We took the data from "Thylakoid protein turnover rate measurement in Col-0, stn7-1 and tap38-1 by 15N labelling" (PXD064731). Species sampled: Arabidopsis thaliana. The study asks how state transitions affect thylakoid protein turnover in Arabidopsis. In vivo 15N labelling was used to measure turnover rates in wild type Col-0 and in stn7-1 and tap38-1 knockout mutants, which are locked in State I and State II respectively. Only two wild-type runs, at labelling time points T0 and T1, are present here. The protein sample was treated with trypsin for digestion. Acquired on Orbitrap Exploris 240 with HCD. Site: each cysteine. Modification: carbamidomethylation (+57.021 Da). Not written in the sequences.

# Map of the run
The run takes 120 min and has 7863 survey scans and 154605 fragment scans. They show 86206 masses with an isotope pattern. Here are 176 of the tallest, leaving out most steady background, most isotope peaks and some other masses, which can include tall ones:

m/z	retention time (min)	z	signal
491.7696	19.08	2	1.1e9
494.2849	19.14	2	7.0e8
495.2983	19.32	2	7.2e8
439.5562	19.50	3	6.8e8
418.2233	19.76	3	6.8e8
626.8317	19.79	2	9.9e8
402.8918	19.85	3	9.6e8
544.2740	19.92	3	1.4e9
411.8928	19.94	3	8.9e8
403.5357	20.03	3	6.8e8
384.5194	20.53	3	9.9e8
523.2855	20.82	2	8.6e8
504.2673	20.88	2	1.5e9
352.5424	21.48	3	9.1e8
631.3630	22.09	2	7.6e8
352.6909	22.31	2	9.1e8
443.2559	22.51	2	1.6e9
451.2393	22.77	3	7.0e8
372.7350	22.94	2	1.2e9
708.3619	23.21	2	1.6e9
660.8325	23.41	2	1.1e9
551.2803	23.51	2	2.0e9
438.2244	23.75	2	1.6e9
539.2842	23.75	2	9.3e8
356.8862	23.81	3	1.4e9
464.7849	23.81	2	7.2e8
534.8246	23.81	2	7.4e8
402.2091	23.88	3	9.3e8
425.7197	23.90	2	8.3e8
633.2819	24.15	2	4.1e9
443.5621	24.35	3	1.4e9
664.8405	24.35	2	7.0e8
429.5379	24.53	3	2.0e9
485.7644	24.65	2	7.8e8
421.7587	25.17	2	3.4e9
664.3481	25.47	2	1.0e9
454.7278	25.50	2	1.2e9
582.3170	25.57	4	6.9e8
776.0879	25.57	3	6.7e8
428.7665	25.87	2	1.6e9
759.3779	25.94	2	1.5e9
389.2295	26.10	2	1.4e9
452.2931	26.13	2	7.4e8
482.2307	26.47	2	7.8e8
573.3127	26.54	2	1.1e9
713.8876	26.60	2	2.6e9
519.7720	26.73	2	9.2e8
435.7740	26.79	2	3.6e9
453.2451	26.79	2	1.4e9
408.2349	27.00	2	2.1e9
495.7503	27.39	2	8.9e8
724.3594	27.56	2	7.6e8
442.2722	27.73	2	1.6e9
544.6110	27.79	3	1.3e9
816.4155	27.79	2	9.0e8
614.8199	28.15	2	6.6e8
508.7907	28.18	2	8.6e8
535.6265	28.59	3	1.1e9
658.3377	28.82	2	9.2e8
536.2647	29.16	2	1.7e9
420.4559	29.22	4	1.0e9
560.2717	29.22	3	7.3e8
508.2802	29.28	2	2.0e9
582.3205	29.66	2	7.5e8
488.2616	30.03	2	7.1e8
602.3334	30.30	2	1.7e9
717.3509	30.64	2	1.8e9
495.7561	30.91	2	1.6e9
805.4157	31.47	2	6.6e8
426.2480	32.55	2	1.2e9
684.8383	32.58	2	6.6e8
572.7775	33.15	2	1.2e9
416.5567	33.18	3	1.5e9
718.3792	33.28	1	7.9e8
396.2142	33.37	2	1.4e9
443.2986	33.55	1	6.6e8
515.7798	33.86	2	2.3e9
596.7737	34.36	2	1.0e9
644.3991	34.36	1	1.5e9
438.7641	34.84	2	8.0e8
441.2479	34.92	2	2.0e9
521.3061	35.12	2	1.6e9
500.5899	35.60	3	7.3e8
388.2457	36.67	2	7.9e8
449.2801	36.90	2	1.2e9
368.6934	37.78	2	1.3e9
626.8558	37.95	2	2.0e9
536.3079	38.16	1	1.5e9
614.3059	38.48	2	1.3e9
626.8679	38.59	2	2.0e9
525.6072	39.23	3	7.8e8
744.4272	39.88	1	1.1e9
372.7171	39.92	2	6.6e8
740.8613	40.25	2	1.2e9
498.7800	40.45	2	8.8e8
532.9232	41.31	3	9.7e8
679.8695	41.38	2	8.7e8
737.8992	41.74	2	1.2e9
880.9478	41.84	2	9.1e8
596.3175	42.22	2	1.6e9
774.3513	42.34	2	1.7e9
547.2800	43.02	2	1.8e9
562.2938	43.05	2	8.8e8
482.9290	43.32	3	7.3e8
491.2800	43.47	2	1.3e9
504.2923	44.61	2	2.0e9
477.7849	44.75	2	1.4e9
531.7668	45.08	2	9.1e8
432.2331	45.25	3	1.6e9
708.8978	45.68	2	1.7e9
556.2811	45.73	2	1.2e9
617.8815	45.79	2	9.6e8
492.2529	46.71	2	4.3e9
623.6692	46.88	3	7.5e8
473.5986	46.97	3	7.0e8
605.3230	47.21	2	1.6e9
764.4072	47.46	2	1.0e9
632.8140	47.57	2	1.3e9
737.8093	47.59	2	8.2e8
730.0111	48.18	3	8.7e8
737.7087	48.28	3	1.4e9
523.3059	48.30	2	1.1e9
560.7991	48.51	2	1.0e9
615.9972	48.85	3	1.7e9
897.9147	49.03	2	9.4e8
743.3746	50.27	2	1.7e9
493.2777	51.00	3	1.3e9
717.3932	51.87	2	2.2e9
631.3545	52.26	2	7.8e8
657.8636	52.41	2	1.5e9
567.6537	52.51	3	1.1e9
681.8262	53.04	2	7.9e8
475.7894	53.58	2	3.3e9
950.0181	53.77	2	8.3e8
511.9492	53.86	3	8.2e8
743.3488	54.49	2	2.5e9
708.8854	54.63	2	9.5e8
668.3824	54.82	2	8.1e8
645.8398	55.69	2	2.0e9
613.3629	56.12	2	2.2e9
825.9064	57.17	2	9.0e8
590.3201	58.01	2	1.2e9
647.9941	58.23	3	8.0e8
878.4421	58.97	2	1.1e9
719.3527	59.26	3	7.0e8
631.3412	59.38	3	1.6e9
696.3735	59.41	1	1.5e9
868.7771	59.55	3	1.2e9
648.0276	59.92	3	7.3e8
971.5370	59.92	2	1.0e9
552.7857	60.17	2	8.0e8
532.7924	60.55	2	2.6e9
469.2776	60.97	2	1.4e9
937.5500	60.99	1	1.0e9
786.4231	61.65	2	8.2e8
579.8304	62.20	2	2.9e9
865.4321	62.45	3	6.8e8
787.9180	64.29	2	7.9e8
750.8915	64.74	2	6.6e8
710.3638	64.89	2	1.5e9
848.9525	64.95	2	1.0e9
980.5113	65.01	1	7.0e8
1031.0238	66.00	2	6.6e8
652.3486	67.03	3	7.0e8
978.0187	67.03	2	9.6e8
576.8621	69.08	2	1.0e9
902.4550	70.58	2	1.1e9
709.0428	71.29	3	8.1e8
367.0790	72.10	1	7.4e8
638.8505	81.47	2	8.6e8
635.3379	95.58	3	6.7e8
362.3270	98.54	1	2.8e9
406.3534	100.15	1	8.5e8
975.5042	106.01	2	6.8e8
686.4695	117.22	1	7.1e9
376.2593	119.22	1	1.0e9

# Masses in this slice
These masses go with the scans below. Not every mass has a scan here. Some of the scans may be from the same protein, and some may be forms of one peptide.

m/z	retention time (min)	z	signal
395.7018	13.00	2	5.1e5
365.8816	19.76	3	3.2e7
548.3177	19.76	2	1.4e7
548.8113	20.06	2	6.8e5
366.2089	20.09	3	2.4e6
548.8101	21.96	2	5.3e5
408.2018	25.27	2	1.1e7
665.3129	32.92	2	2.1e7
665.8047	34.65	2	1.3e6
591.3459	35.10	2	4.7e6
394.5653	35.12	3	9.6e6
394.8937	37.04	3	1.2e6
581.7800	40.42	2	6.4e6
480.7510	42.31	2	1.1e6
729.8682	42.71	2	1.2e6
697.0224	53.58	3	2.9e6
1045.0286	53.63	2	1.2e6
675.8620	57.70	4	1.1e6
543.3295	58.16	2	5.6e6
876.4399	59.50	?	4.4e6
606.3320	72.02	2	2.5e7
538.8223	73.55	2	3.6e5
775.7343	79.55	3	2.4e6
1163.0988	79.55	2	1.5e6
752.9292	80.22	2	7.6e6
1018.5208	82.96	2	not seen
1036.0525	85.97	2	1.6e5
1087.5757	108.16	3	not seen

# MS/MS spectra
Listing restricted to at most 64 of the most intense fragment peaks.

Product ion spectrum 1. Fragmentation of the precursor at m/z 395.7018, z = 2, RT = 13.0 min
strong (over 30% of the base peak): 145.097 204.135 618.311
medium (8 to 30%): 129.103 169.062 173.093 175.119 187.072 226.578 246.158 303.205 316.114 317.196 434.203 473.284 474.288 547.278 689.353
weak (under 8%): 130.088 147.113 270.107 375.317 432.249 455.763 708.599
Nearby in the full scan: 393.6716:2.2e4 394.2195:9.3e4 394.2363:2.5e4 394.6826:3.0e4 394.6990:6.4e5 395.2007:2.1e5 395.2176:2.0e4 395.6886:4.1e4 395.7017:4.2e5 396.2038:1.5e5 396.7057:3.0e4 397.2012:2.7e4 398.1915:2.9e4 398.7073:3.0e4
Leading candidate: TAADEVGK (0.99)
From: DEAD-box ATP-dependent RNA helicase 3, chloroplastic (RH3, Q8L7S8)
Annotation:
145.097 a_2
618.311 y_6
204.135 y_2
173.093 b_2
187.072 internal AD
129.103 y_1-H2O
689.353 y_7
303.205 y_3
547.278 y_5
316.114 internal ADE
432.249 y_4
130.088 y_1-NH3
147.113 y_1

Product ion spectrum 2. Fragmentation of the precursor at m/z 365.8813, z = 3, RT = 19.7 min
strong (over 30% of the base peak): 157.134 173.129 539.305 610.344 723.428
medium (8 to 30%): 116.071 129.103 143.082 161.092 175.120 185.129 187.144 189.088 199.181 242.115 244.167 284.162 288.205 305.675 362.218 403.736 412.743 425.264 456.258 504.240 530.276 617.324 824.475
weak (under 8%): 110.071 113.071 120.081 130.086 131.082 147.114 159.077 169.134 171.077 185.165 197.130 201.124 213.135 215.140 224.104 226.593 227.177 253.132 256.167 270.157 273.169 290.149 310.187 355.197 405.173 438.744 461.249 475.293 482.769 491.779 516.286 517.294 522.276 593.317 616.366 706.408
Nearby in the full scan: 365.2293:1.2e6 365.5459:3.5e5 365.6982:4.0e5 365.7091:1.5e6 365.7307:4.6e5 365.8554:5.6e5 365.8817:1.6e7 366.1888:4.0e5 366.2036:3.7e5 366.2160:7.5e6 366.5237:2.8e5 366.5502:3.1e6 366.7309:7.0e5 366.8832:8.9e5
Leading candidate: LASTIANHIR (0.99)
From: Large ribosomal subunit protein uL13c (RPL13, Q9SYL9)
Annotation:
610.344 y_5
157.134 a_2
723.428 y_6
539.305 y_4
187.144 internal TI-CO
185.129 b_2
175.120 y_1
362.218 y_6++
244.167 a_3
161.092 internal ST-CO
189.088 internal ST
305.675 y_5++
456.258 y_8++
288.205 y_2
824.475 y_7
425.264 y_3
412.743 y_7++
403.736 y_7-H2O++
131.082 internal AS-CO
593.317 y_5-NH3
215.140 internal TI
110.071 imm H
171.077 internal ST-H2O
159.077 internal AS
197.130 internal TI-H2O
522.276 y_4-NH3
270.157 y_4++
491.779 y_9++
706.408 y_6-NH3
355.197 b_4-H2O
482.769 y_9-H2O++
213.135 y_3++

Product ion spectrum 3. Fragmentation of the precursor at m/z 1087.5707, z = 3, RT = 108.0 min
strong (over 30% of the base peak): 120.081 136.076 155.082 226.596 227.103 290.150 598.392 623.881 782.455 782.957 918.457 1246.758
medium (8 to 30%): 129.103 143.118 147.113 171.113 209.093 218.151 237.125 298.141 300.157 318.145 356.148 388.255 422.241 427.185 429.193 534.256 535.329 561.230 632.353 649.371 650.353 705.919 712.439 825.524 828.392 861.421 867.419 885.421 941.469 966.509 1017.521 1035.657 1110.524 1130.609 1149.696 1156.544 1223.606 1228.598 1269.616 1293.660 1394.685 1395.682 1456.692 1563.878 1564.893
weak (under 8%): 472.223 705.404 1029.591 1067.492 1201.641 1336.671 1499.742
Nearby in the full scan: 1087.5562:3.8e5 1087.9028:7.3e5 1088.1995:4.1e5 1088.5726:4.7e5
Leading candidate: EGSFFFGLEAALEGLEPGYPGGPLLNPLGLAK (0.45) / EGSFFFGIEAALEGLEPGYPGGPLLNPLGLAK (0.45)
These differ only by I and L, which have the same mass.
From: Photosystem I chlorophyll a/b-binding protein 5, chloroplastic (LHCA5, Q9C639)
Annotation (best match):
1246.758 y_13
136.076 imm Y
120.081 imm F
623.881 y_13++
155.082 internal PG
782.957 y_16++ isotope
598.392 y_6
782.455 y_16++
227.103 internal EP
318.145 internal PGY
712.439 y_7
1564.893 y_16 isotope
1563.878 y_16
1156.544 b_11
218.151 y_2
1035.657 y_10
1149.696 y_12
143.118 internal GL-CO
300.157 internal GLE
535.329 internal PLLNP
825.524 y_8
867.419 b_8-H2O
1269.616 b_12
147.113 y_1
171.113 internal GL
885.421 b_8
209.093 internal EP-H2O
422.241 internal PGGPL
388.255 y_4
129.103 y_1-H2O
1067.492 b_10-H2O
705.404 y_14++
472.223 internal PGYPG

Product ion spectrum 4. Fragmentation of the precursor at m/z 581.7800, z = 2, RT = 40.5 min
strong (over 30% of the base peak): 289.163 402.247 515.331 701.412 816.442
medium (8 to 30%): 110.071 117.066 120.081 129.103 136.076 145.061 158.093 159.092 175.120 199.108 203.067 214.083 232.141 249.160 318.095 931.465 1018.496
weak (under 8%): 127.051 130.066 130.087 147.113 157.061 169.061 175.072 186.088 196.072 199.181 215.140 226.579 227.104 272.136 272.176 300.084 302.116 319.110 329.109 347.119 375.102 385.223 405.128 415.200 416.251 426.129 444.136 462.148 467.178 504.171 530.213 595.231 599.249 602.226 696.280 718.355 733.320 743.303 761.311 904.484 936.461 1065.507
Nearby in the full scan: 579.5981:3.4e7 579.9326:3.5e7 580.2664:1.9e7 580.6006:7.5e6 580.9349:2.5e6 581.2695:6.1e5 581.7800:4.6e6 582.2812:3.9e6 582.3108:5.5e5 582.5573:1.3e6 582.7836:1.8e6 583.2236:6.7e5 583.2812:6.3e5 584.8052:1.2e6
Leading candidate: GSSDDWLIGGR (0.99)
From: DEAD-box ATP-dependent RNA helicase 3, chloroplastic (RH3, Q8L7S8)
Annotation:
289.163 y_3
402.247 y_4
515.331 y_5
701.412 y_6
816.442 y_7
159.092 imm W
931.465 y_8
175.120 y_1
1018.496 y_9
145.061 b_2
214.083 b_3-H2O
117.066 a_2
232.141 y_2
318.095 internal SDD
203.067 internal SD
158.093 y_1-NH3
175.072 internal SS
300.084 internal SDD-H2O
444.136 b_5-H2O
272.136 y_3-NH3
157.061 internal SS-H2O
302.116 internal DW
329.109 b_4-H2O
462.148 b_5
743.303 b_7-H2O
504.171 internal SDDW
385.223 y_4-NH3
127.051 b_2-H2O
415.200 internal DWL
761.311 b_7
347.119 b_4
733.320 a_7
405.128 internal SSDD

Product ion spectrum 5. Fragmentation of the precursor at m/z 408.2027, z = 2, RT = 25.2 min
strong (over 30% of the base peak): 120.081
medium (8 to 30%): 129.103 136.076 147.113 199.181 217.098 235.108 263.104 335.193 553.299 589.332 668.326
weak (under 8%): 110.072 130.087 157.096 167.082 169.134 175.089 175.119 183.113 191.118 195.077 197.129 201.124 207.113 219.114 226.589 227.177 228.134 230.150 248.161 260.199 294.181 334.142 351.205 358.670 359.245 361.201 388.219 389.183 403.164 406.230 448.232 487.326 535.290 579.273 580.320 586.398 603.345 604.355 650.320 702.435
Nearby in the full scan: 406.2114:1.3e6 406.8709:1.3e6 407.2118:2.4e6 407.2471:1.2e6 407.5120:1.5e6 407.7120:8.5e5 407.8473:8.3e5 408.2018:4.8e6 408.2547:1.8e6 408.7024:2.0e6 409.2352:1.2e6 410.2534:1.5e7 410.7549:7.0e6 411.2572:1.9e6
Leading candidate: FDFASTK (0.99)
From: Photosystem I chlorophyll a/b-binding protein 5, chloroplastic (LHCA5, Q9C639)
Annotation:
120.081 imm F
668.326 y_6
553.299 y_5
235.108 a_2
129.103 y_1-H2O
147.113 y_1
263.104 b_2
335.193 y_3
406.230 y_4
248.161 y_2
191.118 internal FA-CO
130.087 y_1-NH3
334.142 internal DFA
219.114 internal FA
650.320 y_6-H2O
230.150 y_2-H2O
535.290 y_5-H2O
388.219 y_4-H2O

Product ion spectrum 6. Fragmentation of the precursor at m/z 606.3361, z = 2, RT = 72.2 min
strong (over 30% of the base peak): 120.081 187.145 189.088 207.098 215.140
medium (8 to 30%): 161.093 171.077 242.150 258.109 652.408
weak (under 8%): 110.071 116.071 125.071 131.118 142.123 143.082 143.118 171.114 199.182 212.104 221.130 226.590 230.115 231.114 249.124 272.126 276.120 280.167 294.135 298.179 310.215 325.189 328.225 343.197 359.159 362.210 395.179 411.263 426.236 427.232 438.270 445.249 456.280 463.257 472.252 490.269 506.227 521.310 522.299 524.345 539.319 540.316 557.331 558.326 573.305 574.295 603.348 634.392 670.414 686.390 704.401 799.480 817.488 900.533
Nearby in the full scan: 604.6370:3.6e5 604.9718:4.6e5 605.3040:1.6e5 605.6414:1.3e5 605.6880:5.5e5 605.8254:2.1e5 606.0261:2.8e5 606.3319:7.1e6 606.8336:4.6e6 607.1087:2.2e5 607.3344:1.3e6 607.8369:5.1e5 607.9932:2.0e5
Leading candidate: TIIQTLFTSTS (0.99)
From: Photosystem I chlorophyll a/b-binding protein 5, chloroplastic (LHCA5, Q9C639)
Annotation:
187.145 a_2
215.140 b_2
207.098 y_2
189.088 y_2-H2O
120.081 imm F
242.150 internal IQ
652.408 b_6-H2O
670.414 b_6
539.319 b_5-H2O
325.189 internal IQT-H2O
343.197 internal IQT
557.331 b_5
456.280 b_4
249.124 internal FT
328.225 b_3
362.210 internal TLF
438.270 b_4-H2O
490.269 internal QTLF
212.104 internal QT-H2O
276.120 y_3-H2O
463.257 internal TLFT
230.115 internal QT
817.488 b_7
294.135 y_3
799.480 b_7-H2O
395.179 y_4
231.114 internal FT-H2O
310.215 b_3-H2O
221.130 internal FT-CO
900.533 b_8-H2O

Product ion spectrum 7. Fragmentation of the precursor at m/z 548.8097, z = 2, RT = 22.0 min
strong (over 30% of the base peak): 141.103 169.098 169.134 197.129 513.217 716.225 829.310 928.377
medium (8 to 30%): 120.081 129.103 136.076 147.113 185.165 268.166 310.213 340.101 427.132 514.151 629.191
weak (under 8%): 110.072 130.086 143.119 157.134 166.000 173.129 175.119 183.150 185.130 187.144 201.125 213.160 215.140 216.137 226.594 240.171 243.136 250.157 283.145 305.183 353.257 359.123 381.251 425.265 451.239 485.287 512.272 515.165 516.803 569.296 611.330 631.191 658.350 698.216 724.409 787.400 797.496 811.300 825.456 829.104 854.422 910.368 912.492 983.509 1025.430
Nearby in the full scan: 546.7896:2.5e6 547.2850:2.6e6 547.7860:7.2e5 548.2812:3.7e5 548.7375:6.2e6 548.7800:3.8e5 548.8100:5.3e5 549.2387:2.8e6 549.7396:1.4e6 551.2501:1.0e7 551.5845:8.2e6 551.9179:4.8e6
Compared with scan 2, the neutral mass is about 0.98 Da heavier. Recurring here: scan 2's b_2, y_1 and y_3. Moved by the same mass: scan 2's y_5 to 611.330, y_6 to 724.409, y_7 to 825.456.
Leading candidate: LASTIAN(deam)HIR (0.65)
From: Large ribosomal subunit protein uL13c (RPL13, Q9SYL9), if the peptide is right
Annotation:
175.119 y_1
110.072 imm H
611.330 y_5
157.134 a_2
185.130 b_2
912.492 y_8
983.509 y_9
425.265 y_3
825.456 y_7
724.409 y_6

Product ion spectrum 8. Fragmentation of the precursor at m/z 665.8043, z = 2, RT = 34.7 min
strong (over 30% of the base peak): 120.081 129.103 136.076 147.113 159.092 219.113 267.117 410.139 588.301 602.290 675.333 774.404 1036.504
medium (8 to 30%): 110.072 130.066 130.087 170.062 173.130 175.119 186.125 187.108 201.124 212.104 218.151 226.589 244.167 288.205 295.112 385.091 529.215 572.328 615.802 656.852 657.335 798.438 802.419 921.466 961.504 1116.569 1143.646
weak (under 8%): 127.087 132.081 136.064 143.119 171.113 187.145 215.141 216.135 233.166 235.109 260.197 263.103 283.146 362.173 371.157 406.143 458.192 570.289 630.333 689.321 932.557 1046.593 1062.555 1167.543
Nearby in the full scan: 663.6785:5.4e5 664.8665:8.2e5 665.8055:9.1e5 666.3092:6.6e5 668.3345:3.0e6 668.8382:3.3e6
Leading candidate: YMDFVSPGSQ(deam)AK (0.95)
From: Photosystem I chlorophyll a/b-binding protein 5, chloroplastic (LHCA5, Q9C639)
Annotation:
136.076 imm Y
267.117 a_2
675.333 y_7
129.103 y_1-H2O
588.301 y_6
1036.504 y_10
120.081 imm F
410.139 b_3
147.113 y_1
774.404 y_8
921.466 y_9
295.112 b_2
130.087 y_1-NH3
187.108 internal VS
201.124 y_2-NH3
218.151 y_2
362.173 internal DFV
1167.543 y_11
235.109 internal DF-CO
263.103 internal DF
371.157 internal PGSQ(deam)
570.289 y_6-H2O

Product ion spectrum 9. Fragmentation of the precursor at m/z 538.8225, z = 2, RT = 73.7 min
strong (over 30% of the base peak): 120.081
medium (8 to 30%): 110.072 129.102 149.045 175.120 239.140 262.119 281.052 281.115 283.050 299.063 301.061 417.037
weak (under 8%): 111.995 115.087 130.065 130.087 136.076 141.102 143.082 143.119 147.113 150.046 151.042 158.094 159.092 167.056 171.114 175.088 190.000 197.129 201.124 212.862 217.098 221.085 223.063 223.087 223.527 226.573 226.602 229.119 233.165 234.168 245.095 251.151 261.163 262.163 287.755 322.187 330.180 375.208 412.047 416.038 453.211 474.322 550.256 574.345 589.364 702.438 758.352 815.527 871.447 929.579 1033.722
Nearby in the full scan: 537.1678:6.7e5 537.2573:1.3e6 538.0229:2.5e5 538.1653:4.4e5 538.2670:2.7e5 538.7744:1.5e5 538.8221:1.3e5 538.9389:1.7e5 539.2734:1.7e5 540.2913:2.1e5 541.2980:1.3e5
Leading candidate: FNLLDTLLK (0.99)
From: Protein LOW PHOTOSYNTHETIC EFFICIENCY 1, chloroplastic (LPE1, Q9SNB7)
Annotation:
120.081 imm F
262.119 b_2
129.102 y_1-H2O
147.113 y_1
815.527 y_7
929.579 y_8
702.438 y_6
375.208 b_3
589.364 y_5
245.095 b_2-NH3
130.087 y_1-NH3
474.322 y_4

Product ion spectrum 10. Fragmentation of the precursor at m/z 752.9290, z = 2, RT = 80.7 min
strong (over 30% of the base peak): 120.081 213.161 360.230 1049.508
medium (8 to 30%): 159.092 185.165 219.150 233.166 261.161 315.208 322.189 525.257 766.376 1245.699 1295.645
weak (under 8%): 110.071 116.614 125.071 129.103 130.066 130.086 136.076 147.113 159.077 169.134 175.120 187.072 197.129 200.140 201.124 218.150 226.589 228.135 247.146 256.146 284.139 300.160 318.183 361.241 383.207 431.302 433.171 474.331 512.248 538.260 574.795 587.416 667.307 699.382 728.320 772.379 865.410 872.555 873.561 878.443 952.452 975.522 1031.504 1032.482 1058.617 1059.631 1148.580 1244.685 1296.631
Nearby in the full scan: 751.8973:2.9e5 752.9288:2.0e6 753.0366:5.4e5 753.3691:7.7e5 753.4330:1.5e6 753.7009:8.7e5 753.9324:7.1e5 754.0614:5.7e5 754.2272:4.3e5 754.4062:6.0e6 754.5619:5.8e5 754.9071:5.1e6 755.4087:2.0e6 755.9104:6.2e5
Leading candidate: FIGEWGDIIITLK (0.99)
From: F14L17.11 protein (F14L17.11, Q9M9S8)
Annotation:
120.081 imm F
233.166 a_2
159.092 imm W
261.161 b_2
147.113 y_1
129.103 y_1-H2O
361.241 y_3
872.555 y_8
318.183 b_3
1244.685 y_11
130.086 y_1-NH3
474.331 y_4
1058.617 y_9
587.416 y_5
1031.504 b_9

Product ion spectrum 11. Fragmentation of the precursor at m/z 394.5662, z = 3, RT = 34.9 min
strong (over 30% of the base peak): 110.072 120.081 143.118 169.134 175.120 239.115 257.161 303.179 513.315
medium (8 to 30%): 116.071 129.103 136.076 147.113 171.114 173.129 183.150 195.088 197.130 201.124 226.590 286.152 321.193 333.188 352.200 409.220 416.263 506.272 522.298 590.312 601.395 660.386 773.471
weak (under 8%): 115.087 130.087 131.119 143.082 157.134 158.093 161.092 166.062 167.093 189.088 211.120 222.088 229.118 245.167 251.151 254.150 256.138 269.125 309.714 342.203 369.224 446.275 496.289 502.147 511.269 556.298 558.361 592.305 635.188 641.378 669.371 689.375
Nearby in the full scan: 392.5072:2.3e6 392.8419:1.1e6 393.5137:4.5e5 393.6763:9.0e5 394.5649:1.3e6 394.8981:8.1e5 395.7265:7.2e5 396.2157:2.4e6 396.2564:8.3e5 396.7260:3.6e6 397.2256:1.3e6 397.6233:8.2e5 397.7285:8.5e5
Leading candidate: GITHLFPIQR (0.99)
From: DEAD-box ATP-dependent RNA helicase 3, chloroplastic (RH3, Q8L7S8)
Annotation:
143.118 a_2
513.315 y_4
120.081 imm F
239.115 internal TH
110.072 imm H
175.120 y_1
303.179 y_2
257.161 y_4++
416.263 y_3
773.471 y_6
352.200 internal ITH
660.386 y_5
286.152 y_2-NH3
409.220 b_4
171.114 b_2
158.093 y_1-NH3
669.371 b_6
251.151 internal HL
496.289 y_4-NH3
641.378 a_6
211.120 internal TH-CO
254.150 b_3-H2O

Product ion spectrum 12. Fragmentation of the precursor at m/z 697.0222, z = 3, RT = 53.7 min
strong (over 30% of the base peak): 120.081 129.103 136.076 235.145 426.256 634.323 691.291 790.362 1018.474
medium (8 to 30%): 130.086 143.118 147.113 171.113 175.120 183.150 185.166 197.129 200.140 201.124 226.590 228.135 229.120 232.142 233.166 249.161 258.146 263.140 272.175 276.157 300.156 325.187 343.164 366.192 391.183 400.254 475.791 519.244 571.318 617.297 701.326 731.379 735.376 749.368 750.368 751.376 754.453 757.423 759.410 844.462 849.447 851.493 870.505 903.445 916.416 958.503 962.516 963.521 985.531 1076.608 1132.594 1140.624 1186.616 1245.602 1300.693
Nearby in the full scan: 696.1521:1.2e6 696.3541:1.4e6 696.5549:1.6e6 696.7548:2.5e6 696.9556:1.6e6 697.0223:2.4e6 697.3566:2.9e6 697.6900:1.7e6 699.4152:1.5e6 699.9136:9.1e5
Leading candidate: KYLDNPLNIDLVGDQDEK (0.99)
From: DEAD-box ATP-dependent RNA helicase 3, chloroplastic (RH3, Q8L7S8)
Annotation:
691.291 y_6
136.076 imm Y
634.323 b_5
790.362 y_7
129.103 y_1-H2O
1018.474 y_9
903.445 y_8
1186.616 b_10
617.297 b_5-NH3
958.503 b_8
147.113 y_1
844.462 b_7
201.124 internal LD-CO
200.140 internal LN-CO
519.244 y_4
229.120 internal LD
258.146 y_2-H2O
343.164 internal LDN
228.135 internal LN
276.157 y_2
1245.602 y_11
391.183 y_3
130.086 y_1-NH3
366.192 b_6++
325.187 internal NPL
731.379 b_6
Likely co-fragmented peptide: VYFDISVGNPVGK, charge 2, m/z 697.87; its peaks: b_2 263.140, y_4 400.254, y_8 757.423, y_9 870.505, y_10 985.531

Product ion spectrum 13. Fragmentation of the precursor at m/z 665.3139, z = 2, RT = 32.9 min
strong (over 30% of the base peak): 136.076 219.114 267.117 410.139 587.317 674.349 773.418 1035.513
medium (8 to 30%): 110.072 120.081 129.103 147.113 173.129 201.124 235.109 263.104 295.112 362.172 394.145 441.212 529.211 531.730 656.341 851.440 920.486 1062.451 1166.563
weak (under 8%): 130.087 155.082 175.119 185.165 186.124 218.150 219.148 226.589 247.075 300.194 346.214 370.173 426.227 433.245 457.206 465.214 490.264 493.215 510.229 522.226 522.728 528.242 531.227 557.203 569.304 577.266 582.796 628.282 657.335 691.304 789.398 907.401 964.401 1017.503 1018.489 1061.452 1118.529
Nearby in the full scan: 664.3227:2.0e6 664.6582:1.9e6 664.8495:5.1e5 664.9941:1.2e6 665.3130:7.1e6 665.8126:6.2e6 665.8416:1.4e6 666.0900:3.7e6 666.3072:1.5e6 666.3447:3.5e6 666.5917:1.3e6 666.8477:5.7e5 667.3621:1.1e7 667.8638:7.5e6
Compared with scan 8, the neutral mass is about 0.98 Da lighter. Recurring here: that scan's b_2, b_3, y_1 and y_2. Shifted by that mass: scan 8's y_6 to 587.317, y_7 to 674.349, y_8 to 773.418, y_9 to 920.486, y_10 to 1035.513.
Leading candidate: YMDFVSPGSQAK (0.99)
From: Photosystem I chlorophyll a/b-binding protein 5, chloroplastic (LHCA5, Q9C639)
Annotation:
674.349 y_7
267.117 a_2
136.076 imm Y
587.317 y_6
1035.513 y_10
410.139 b_3
773.418 y_8
920.486 y_9
295.112 b_2
120.081 imm F
529.211 a_4
362.172 internal DFV
263.104 internal DF
129.103 y_1-H2O
394.145 internal MDF
201.124 y_2-NH3
235.109 internal DF-CO
147.113 y_1
1166.563 y_11
441.212 internal PGSQA
656.341 y_7-H2O
490.264 y_5
247.075 internal MD
370.173 internal PGSQ
569.304 y_6-H2O
155.082 internal PG
130.087 y_1-NH3
557.203 b_4
433.245 y_4
493.215 internal MDFV
346.214 y_3
1017.503 y_10-H2O
218.150 y_2
1018.489 y_10-NH3

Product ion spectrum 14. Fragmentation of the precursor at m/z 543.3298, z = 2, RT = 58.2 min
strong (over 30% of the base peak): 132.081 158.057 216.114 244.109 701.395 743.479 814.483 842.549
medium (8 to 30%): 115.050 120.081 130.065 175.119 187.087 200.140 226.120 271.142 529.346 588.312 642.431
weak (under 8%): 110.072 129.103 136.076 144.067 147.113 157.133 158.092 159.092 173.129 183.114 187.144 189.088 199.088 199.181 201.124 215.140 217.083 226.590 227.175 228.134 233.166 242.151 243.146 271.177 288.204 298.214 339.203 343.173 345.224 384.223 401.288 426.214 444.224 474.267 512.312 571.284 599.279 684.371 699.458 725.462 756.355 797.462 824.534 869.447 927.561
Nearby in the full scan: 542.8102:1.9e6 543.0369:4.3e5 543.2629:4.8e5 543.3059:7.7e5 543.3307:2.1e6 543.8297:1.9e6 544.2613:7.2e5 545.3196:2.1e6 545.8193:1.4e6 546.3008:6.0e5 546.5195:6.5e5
Leading candidate: GWVTLQLIR (0.99)
From: DEAD-box ATP-dependent RNA helicase 3, chloroplastic (RH3, Q8L7S8)
Annotation:
244.109 b_2
743.479 y_6
842.549 y_7
216.114 a_2
175.119 y_1
642.431 y_5
529.346 y_4
201.124 internal VT
199.181 internal LI-CO
401.288 y_3
288.204 y_2
173.129 internal VT-CO
159.092 imm W
343.173 b_3
187.144 internal TL-CO
227.175 internal LI
242.151 internal LQ
183.114 internal VT-H2O
426.214 b_4-H2O
824.534 y_7-H2O
215.140 internal TL
271.177 y_2-NH3
444.224 b_4
158.092 y_1-NH3
725.462 y_6-H2O

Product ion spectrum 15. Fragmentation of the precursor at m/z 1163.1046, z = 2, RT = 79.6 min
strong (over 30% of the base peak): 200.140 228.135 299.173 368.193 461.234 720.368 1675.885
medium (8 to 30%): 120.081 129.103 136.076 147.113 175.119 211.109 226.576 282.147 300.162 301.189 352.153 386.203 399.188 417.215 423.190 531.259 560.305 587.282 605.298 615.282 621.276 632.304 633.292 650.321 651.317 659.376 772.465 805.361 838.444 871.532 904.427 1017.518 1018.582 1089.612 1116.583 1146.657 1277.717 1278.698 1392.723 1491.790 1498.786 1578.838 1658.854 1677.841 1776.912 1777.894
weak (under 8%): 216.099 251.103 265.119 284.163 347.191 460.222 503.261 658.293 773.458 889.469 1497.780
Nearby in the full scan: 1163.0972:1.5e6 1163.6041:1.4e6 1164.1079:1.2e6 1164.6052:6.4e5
Leading candidate: NLASYTPSVDMGAFVIVVNAEK (0.99)
From: Large ribosomal subunit protein uL13c (RPL13, Q9SYL9)
Annotation:
228.135 b_2
1675.885 y_16
299.173 b_3
200.140 a_2
368.193 b_4-H2O
461.234 y_4
659.376 y_6
772.465 y_7
1392.723 y_13
560.305 y_5
386.203 b_4
1146.657 y_11
650.321 b_6
136.076 imm Y
1776.912 y_17
871.532 y_8
1018.582 y_9
632.304 b_6-H2O
531.259 b_5-H2O
1277.717 y_12
633.292 b_6-NH3
399.188 internal PSVD
120.081 imm F
423.190 internal ASYT
838.444 y_16++
352.153 internal SYT
129.103 y_1-H2O
282.147 b_3-NH3
211.109 b_2-NH3
147.113 y_1
1089.612 y_10
1658.854 y_16-NH3
1578.838 y_15
1491.790 y_14
347.191 y_3
284.163 internal PSV
251.103 internal SY
265.119 internal YT

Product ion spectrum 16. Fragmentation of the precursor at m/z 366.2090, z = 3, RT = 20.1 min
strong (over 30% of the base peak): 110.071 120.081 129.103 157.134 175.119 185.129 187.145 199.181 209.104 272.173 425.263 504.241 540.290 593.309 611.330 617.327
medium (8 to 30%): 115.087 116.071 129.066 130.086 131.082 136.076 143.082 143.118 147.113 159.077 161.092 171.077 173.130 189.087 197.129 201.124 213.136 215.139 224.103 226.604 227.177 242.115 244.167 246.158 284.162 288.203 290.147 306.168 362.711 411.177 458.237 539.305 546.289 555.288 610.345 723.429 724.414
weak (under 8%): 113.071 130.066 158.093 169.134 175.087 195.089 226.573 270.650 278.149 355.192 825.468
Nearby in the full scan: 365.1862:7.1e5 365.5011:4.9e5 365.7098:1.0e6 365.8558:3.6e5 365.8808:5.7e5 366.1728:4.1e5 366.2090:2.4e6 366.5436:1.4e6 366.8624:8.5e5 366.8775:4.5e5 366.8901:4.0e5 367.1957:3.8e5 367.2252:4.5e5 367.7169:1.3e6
Against scan 2, the neutral mass is about 0.98 Da heavier. Shared peaks include that scan's b_2, y_1, y_2, y_3 and y_3++. Shifted by that mass, divided by the ion's charge: that scan's y_4 to 540.290, y_4++ to 270.650, y_5 to 611.330, y_5++ to 306.168, y_6 to 724.414.
Leading candidate: LASTIAN(deam)HIR (0.99)
From: Large ribosomal subunit protein uL13c (RPL13, Q9SYL9)
Annotation:
157.134 a_2
611.330 y_5
110.071 imm H
175.119 y_1
425.263 y_3
540.290 y_4
185.129 b_2
187.145 internal TI-CO
724.414 y_6
189.087 internal ST
161.092 internal ST-CO
215.139 internal TI
288.203 y_2
197.129 internal TI-H2O
171.077 internal ST-H2O
244.167 a_3
306.168 y_5++
362.711 y_6++
131.082 internal AS-CO
213.136 y_3++
159.077 internal AS
270.650 y_4++
158.093 y_1-NH3
825.468 y_7

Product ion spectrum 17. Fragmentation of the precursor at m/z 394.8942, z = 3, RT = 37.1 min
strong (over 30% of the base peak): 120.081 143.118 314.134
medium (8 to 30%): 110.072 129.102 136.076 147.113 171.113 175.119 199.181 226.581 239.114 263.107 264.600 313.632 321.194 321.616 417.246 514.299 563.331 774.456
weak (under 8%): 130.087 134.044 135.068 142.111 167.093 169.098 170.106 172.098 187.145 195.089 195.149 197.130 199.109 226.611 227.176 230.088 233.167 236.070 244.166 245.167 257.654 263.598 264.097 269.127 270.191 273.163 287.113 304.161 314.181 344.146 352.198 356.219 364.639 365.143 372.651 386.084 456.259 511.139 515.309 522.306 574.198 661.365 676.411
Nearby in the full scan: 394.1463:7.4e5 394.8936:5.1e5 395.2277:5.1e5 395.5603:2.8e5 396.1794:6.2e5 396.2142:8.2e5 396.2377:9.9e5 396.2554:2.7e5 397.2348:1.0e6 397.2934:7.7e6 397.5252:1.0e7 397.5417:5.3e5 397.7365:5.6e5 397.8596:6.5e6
Against scan 11, the neutral mass is about 0.98 Da heavier. The peaks in common include that scan's b_2 and y_1. Shifted by that mass, divided by the ion's charge: scan 11's y_2 to 304.161, y_3 to 417.246, y_4 to 514.299, y_4++ to 257.654, y_5 to 661.365.
Leading candidate: GITHLFPIQ(deam)R (0.99)
From: DEAD-box ATP-dependent RNA helicase 3, chloroplastic (RH3, Q8L7S8)
Annotation:
143.118 a_2
120.081 imm F
175.119 y_1
514.299 y_4
110.072 imm H
171.113 b_2
417.246 y_3
563.331 y_9++
774.456 y_6
304.161 y_2
257.654 y_4++
661.365 y_5
352.198 internal ITH
244.166 a_3
456.259 y_7++
522.306 b_5

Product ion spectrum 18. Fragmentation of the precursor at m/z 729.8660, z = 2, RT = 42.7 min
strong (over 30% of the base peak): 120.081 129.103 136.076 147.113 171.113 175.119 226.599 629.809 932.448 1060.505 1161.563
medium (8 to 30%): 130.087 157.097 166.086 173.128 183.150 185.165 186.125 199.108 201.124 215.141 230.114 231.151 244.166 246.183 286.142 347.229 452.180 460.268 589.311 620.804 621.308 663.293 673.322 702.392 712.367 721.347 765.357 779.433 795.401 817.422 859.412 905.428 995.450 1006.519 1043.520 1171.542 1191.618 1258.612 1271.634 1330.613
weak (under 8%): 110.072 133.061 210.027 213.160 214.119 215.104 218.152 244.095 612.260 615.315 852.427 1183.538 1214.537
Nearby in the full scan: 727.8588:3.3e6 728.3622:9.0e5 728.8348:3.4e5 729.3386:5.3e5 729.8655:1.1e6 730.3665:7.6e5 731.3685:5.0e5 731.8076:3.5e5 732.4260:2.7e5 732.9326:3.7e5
Leading candidate: ISPTQDDIEWVR (0.99)
From: Methyltransferase type 12 domain-containing protein (At3g05100, A0A384KRQ5)
Annotation:
629.809 y_10++
932.448 y_7
1161.563 y_9
1060.505 y_8
175.119 y_1
173.128 a_2
201.124 b_2
721.347 precursor-NH3++
286.142 internal SPT
1258.612 y_10
589.311 y_4
817.422 y_6
460.268 y_3
702.392 y_5
673.322 y_11++
621.308 y_10-H2O++ isotope
620.804 y_10-H2O++

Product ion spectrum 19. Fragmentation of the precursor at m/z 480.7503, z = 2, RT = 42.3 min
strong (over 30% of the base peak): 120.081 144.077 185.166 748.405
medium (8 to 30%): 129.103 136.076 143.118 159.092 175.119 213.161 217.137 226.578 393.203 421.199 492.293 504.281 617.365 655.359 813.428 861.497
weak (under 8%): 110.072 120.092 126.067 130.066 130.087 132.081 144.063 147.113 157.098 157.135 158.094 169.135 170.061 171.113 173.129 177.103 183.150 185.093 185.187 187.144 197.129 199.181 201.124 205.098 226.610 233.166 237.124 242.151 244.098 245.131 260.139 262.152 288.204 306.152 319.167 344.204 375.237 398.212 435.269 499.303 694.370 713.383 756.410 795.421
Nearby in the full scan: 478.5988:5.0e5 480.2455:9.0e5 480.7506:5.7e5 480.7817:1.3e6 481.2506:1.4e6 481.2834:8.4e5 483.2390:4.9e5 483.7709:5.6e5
Leading candidate: FGTYGFLR (0.99)
From: NADH-ubiquinone oxidoreductase chain 4 (ND4, P93313)
Annotation:
120.081 imm F
175.119 y_1
136.076 imm Y
813.428 y_7
492.293 y_4
655.359 y_5
177.103 a_2
205.098 b_2
756.410 y_6
398.212 y_7-H2O++
795.421 y_7-H2O
158.094 y_1-NH3
288.204 y_2
435.269 y_3
Likely co-fragmented peptide: VIMLELSR, charge 2, m/z 480.78; its peaks: b_2 213.161, y_2 262.152, b_3 344.204, y_3 375.237, y_4 504.281, y_5 617.365, y_6 748.405

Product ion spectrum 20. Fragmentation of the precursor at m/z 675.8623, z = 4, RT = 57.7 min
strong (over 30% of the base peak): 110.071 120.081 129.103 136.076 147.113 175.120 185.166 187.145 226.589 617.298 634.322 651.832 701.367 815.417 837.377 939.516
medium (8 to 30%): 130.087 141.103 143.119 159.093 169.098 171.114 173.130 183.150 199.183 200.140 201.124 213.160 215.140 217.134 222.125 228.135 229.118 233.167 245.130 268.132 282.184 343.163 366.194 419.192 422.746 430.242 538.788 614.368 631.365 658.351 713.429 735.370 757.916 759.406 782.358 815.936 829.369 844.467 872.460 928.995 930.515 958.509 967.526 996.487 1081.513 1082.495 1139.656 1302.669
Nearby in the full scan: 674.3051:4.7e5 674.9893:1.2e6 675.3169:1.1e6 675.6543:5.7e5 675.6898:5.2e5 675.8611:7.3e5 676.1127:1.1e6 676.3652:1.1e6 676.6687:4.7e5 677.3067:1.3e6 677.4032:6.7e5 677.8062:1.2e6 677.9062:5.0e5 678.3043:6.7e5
Against scan 12, this peptide measures about 611.38 Da heavier. Shared peaks include that scan's b_5, b_6++, b_7, b_8 and y_1. Shifted by that mass: scan 12's y_6 to 1302.669 (y_12 here).
Leading candidate: KYLDNPLNIDLVGDQDEKLAEGIK (0.90)
From: DEAD-box ATP-dependent RNA helicase 3, chloroplastic (RH3, Q8L7S8)
Annotation:
634.322 b_5
129.103 y_1-H2O
136.076 imm Y
651.832 y_12++
147.113 y_1
701.367 y_13++
815.417 y_15++
617.298 b_5-NH3
1302.669 y_12
928.995 y_17++
130.087 y_1-NH3
958.509 b_8
757.916 y_14++
343.163 internal LDN
366.194 b_6++
844.467 b_7
930.515 a_8

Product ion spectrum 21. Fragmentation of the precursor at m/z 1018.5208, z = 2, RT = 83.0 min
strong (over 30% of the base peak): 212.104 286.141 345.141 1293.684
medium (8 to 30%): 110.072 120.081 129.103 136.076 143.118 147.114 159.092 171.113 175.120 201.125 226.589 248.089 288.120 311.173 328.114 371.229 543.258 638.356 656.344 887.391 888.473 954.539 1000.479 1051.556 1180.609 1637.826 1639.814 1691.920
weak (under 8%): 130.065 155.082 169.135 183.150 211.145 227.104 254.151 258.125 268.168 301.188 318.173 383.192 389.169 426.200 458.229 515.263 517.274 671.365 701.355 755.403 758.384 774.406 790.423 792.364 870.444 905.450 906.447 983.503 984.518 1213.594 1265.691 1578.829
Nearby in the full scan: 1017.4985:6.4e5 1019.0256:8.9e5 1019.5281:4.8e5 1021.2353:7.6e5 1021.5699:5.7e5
Leading candidate: GLDIPNVDLVIHYELPND (0.90)
From: DEAD-box ATP-dependent RNA helicase 3, chloroplastic (RH3, Q8L7S8)
Annotation:
286.141 b_3
345.141 y_3
212.104 internal PN
143.118 a_2
171.113 b_2
1637.826 y_14
136.076 imm Y
328.114 y_3-NH3
887.391 y_7
248.089 y_2
543.258 internal IHYE
311.173 internal PNV
110.072 imm H
1691.920 b_15
1000.479 y_8
638.356 internal PNVDLV
426.200 internal PNVD
458.229 y_4
211.145 internal IP
183.150 internal IP-CO
1578.829 b_14

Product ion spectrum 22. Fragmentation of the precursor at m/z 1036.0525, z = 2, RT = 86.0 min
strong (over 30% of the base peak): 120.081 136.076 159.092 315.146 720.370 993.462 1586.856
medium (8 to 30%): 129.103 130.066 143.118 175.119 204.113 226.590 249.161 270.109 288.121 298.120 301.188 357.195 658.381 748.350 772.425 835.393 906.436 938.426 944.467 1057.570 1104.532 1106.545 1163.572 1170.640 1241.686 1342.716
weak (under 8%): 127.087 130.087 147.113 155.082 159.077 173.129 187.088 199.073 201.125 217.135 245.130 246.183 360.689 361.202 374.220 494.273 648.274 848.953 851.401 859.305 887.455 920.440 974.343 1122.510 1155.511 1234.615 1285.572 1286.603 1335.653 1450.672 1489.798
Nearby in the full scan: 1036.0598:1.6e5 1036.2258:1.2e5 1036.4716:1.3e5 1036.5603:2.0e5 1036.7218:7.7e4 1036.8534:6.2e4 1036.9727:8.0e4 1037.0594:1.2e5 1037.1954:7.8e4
Leading candidate: GLWQPFTALLGDNPSIDVK (0.99)
From: ATP synthase subunit gamma, mitochondrial (ATPC, Q96250)
Annotation:
159.092 imm W
1586.856 y_15
120.081 imm F
944.467 y_9
1057.570 y_10
357.195 b_3
658.381 y_6
772.425 y_7
1342.716 y_13
1170.640 y_11
129.103 y_1-H2O
1241.686 y_12
143.118 a_2
147.113 y_1
246.183 y_2
1489.798 y_14
887.455 y_8
848.953 y_16-H2O++
130.087 y_1-NH3

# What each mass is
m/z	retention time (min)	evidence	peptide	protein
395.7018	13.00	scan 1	TAADEVGK	RH3
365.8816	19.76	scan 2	LASTIANHIR	RPL13
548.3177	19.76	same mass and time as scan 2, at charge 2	LASTIANHIR	RPL13
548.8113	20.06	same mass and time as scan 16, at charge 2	LASTIAN(deam)HIR	RPL13
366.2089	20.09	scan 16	LASTIAN(deam)HIR	RPL13
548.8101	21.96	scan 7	LASTIAN(deam)HIR (uncertain)	RPL13, if the peptide is right
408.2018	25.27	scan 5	FDFASTK	LHCA5
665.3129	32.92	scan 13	YMDFVSPGSQAK	LHCA5
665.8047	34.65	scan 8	YMDFVSPGSQ(deam)AK	LHCA5
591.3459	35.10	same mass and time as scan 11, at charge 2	GITHLFPIQR	RH3
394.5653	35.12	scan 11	GITHLFPIQR	RH3
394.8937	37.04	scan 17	GITHLFPIQ(deam)R	RH3
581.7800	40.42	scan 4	GSSDDWLIGGR	RH3
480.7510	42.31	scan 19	FGTYGFLR	ND4
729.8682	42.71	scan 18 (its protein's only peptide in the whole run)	ISPTQDDIEWVR	Methyltransferase type 12 domain-containing protein (A0A384KRQ5) (rests on one peptide)
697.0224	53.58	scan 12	KYLDNPLNIDLVGDQDEK	RH3
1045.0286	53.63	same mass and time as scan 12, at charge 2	KYLDNPLNIDLVGDQDEK	RH3
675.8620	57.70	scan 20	KYLDNPLNIDLVGDQDEKLAEGIK	RH3
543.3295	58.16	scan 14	GWVTLQLIR	RH3
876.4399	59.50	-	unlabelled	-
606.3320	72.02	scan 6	TIIQTLFTSTS	LHCA5
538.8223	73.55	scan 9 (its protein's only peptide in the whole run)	FNLLDTLLK	LPE1 (rests on one peptide)
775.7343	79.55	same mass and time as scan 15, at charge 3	NLASYTPSVDMGAFVIVVNAEK	RPL13
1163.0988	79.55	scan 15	NLASYTPSVDMGAFVIVVNAEK	RPL13
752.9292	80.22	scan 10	FIGEWGDIIITLK	F14L17.11
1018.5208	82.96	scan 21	GLDIPNVDLVIHYELPND	RH3
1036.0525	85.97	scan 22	GLWQPFTALLGDNPSIDVK	ATPC
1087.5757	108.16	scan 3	EGSFFFGLEAALEGLEPGYPGGPLLNPLGLAK (I or L uncertain)	LHCA5

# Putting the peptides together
- Scans 1, 4, 11, 12, 14, 17, 20 and 21: 7 peptides of DEAD-box ATP-dependent RNA helicase 3, chloroplastic (RH3, Q8L7S8). These scans cover residues 121-130, 303-326, 413-430, 548-556, 580-587 and 701-711 of its 748 residues.
- Scans 2, 15 and 16: 2 peptides of Large ribosomal subunit protein uL13c (RPL13, Q9SYL9). These scans cover residues 118-127 and 130-151 of its 241 residues. Scan 7 may belong here too.
- Scans 3, 5, 6, 8 and 13: 4 peptides of Photosystem I chlorophyll a/b-binding protein 5, chloroplastic (LHCA5, Q9C639). These scans cover residues 127-133, 151-194 and 246-256 of its 256 residues.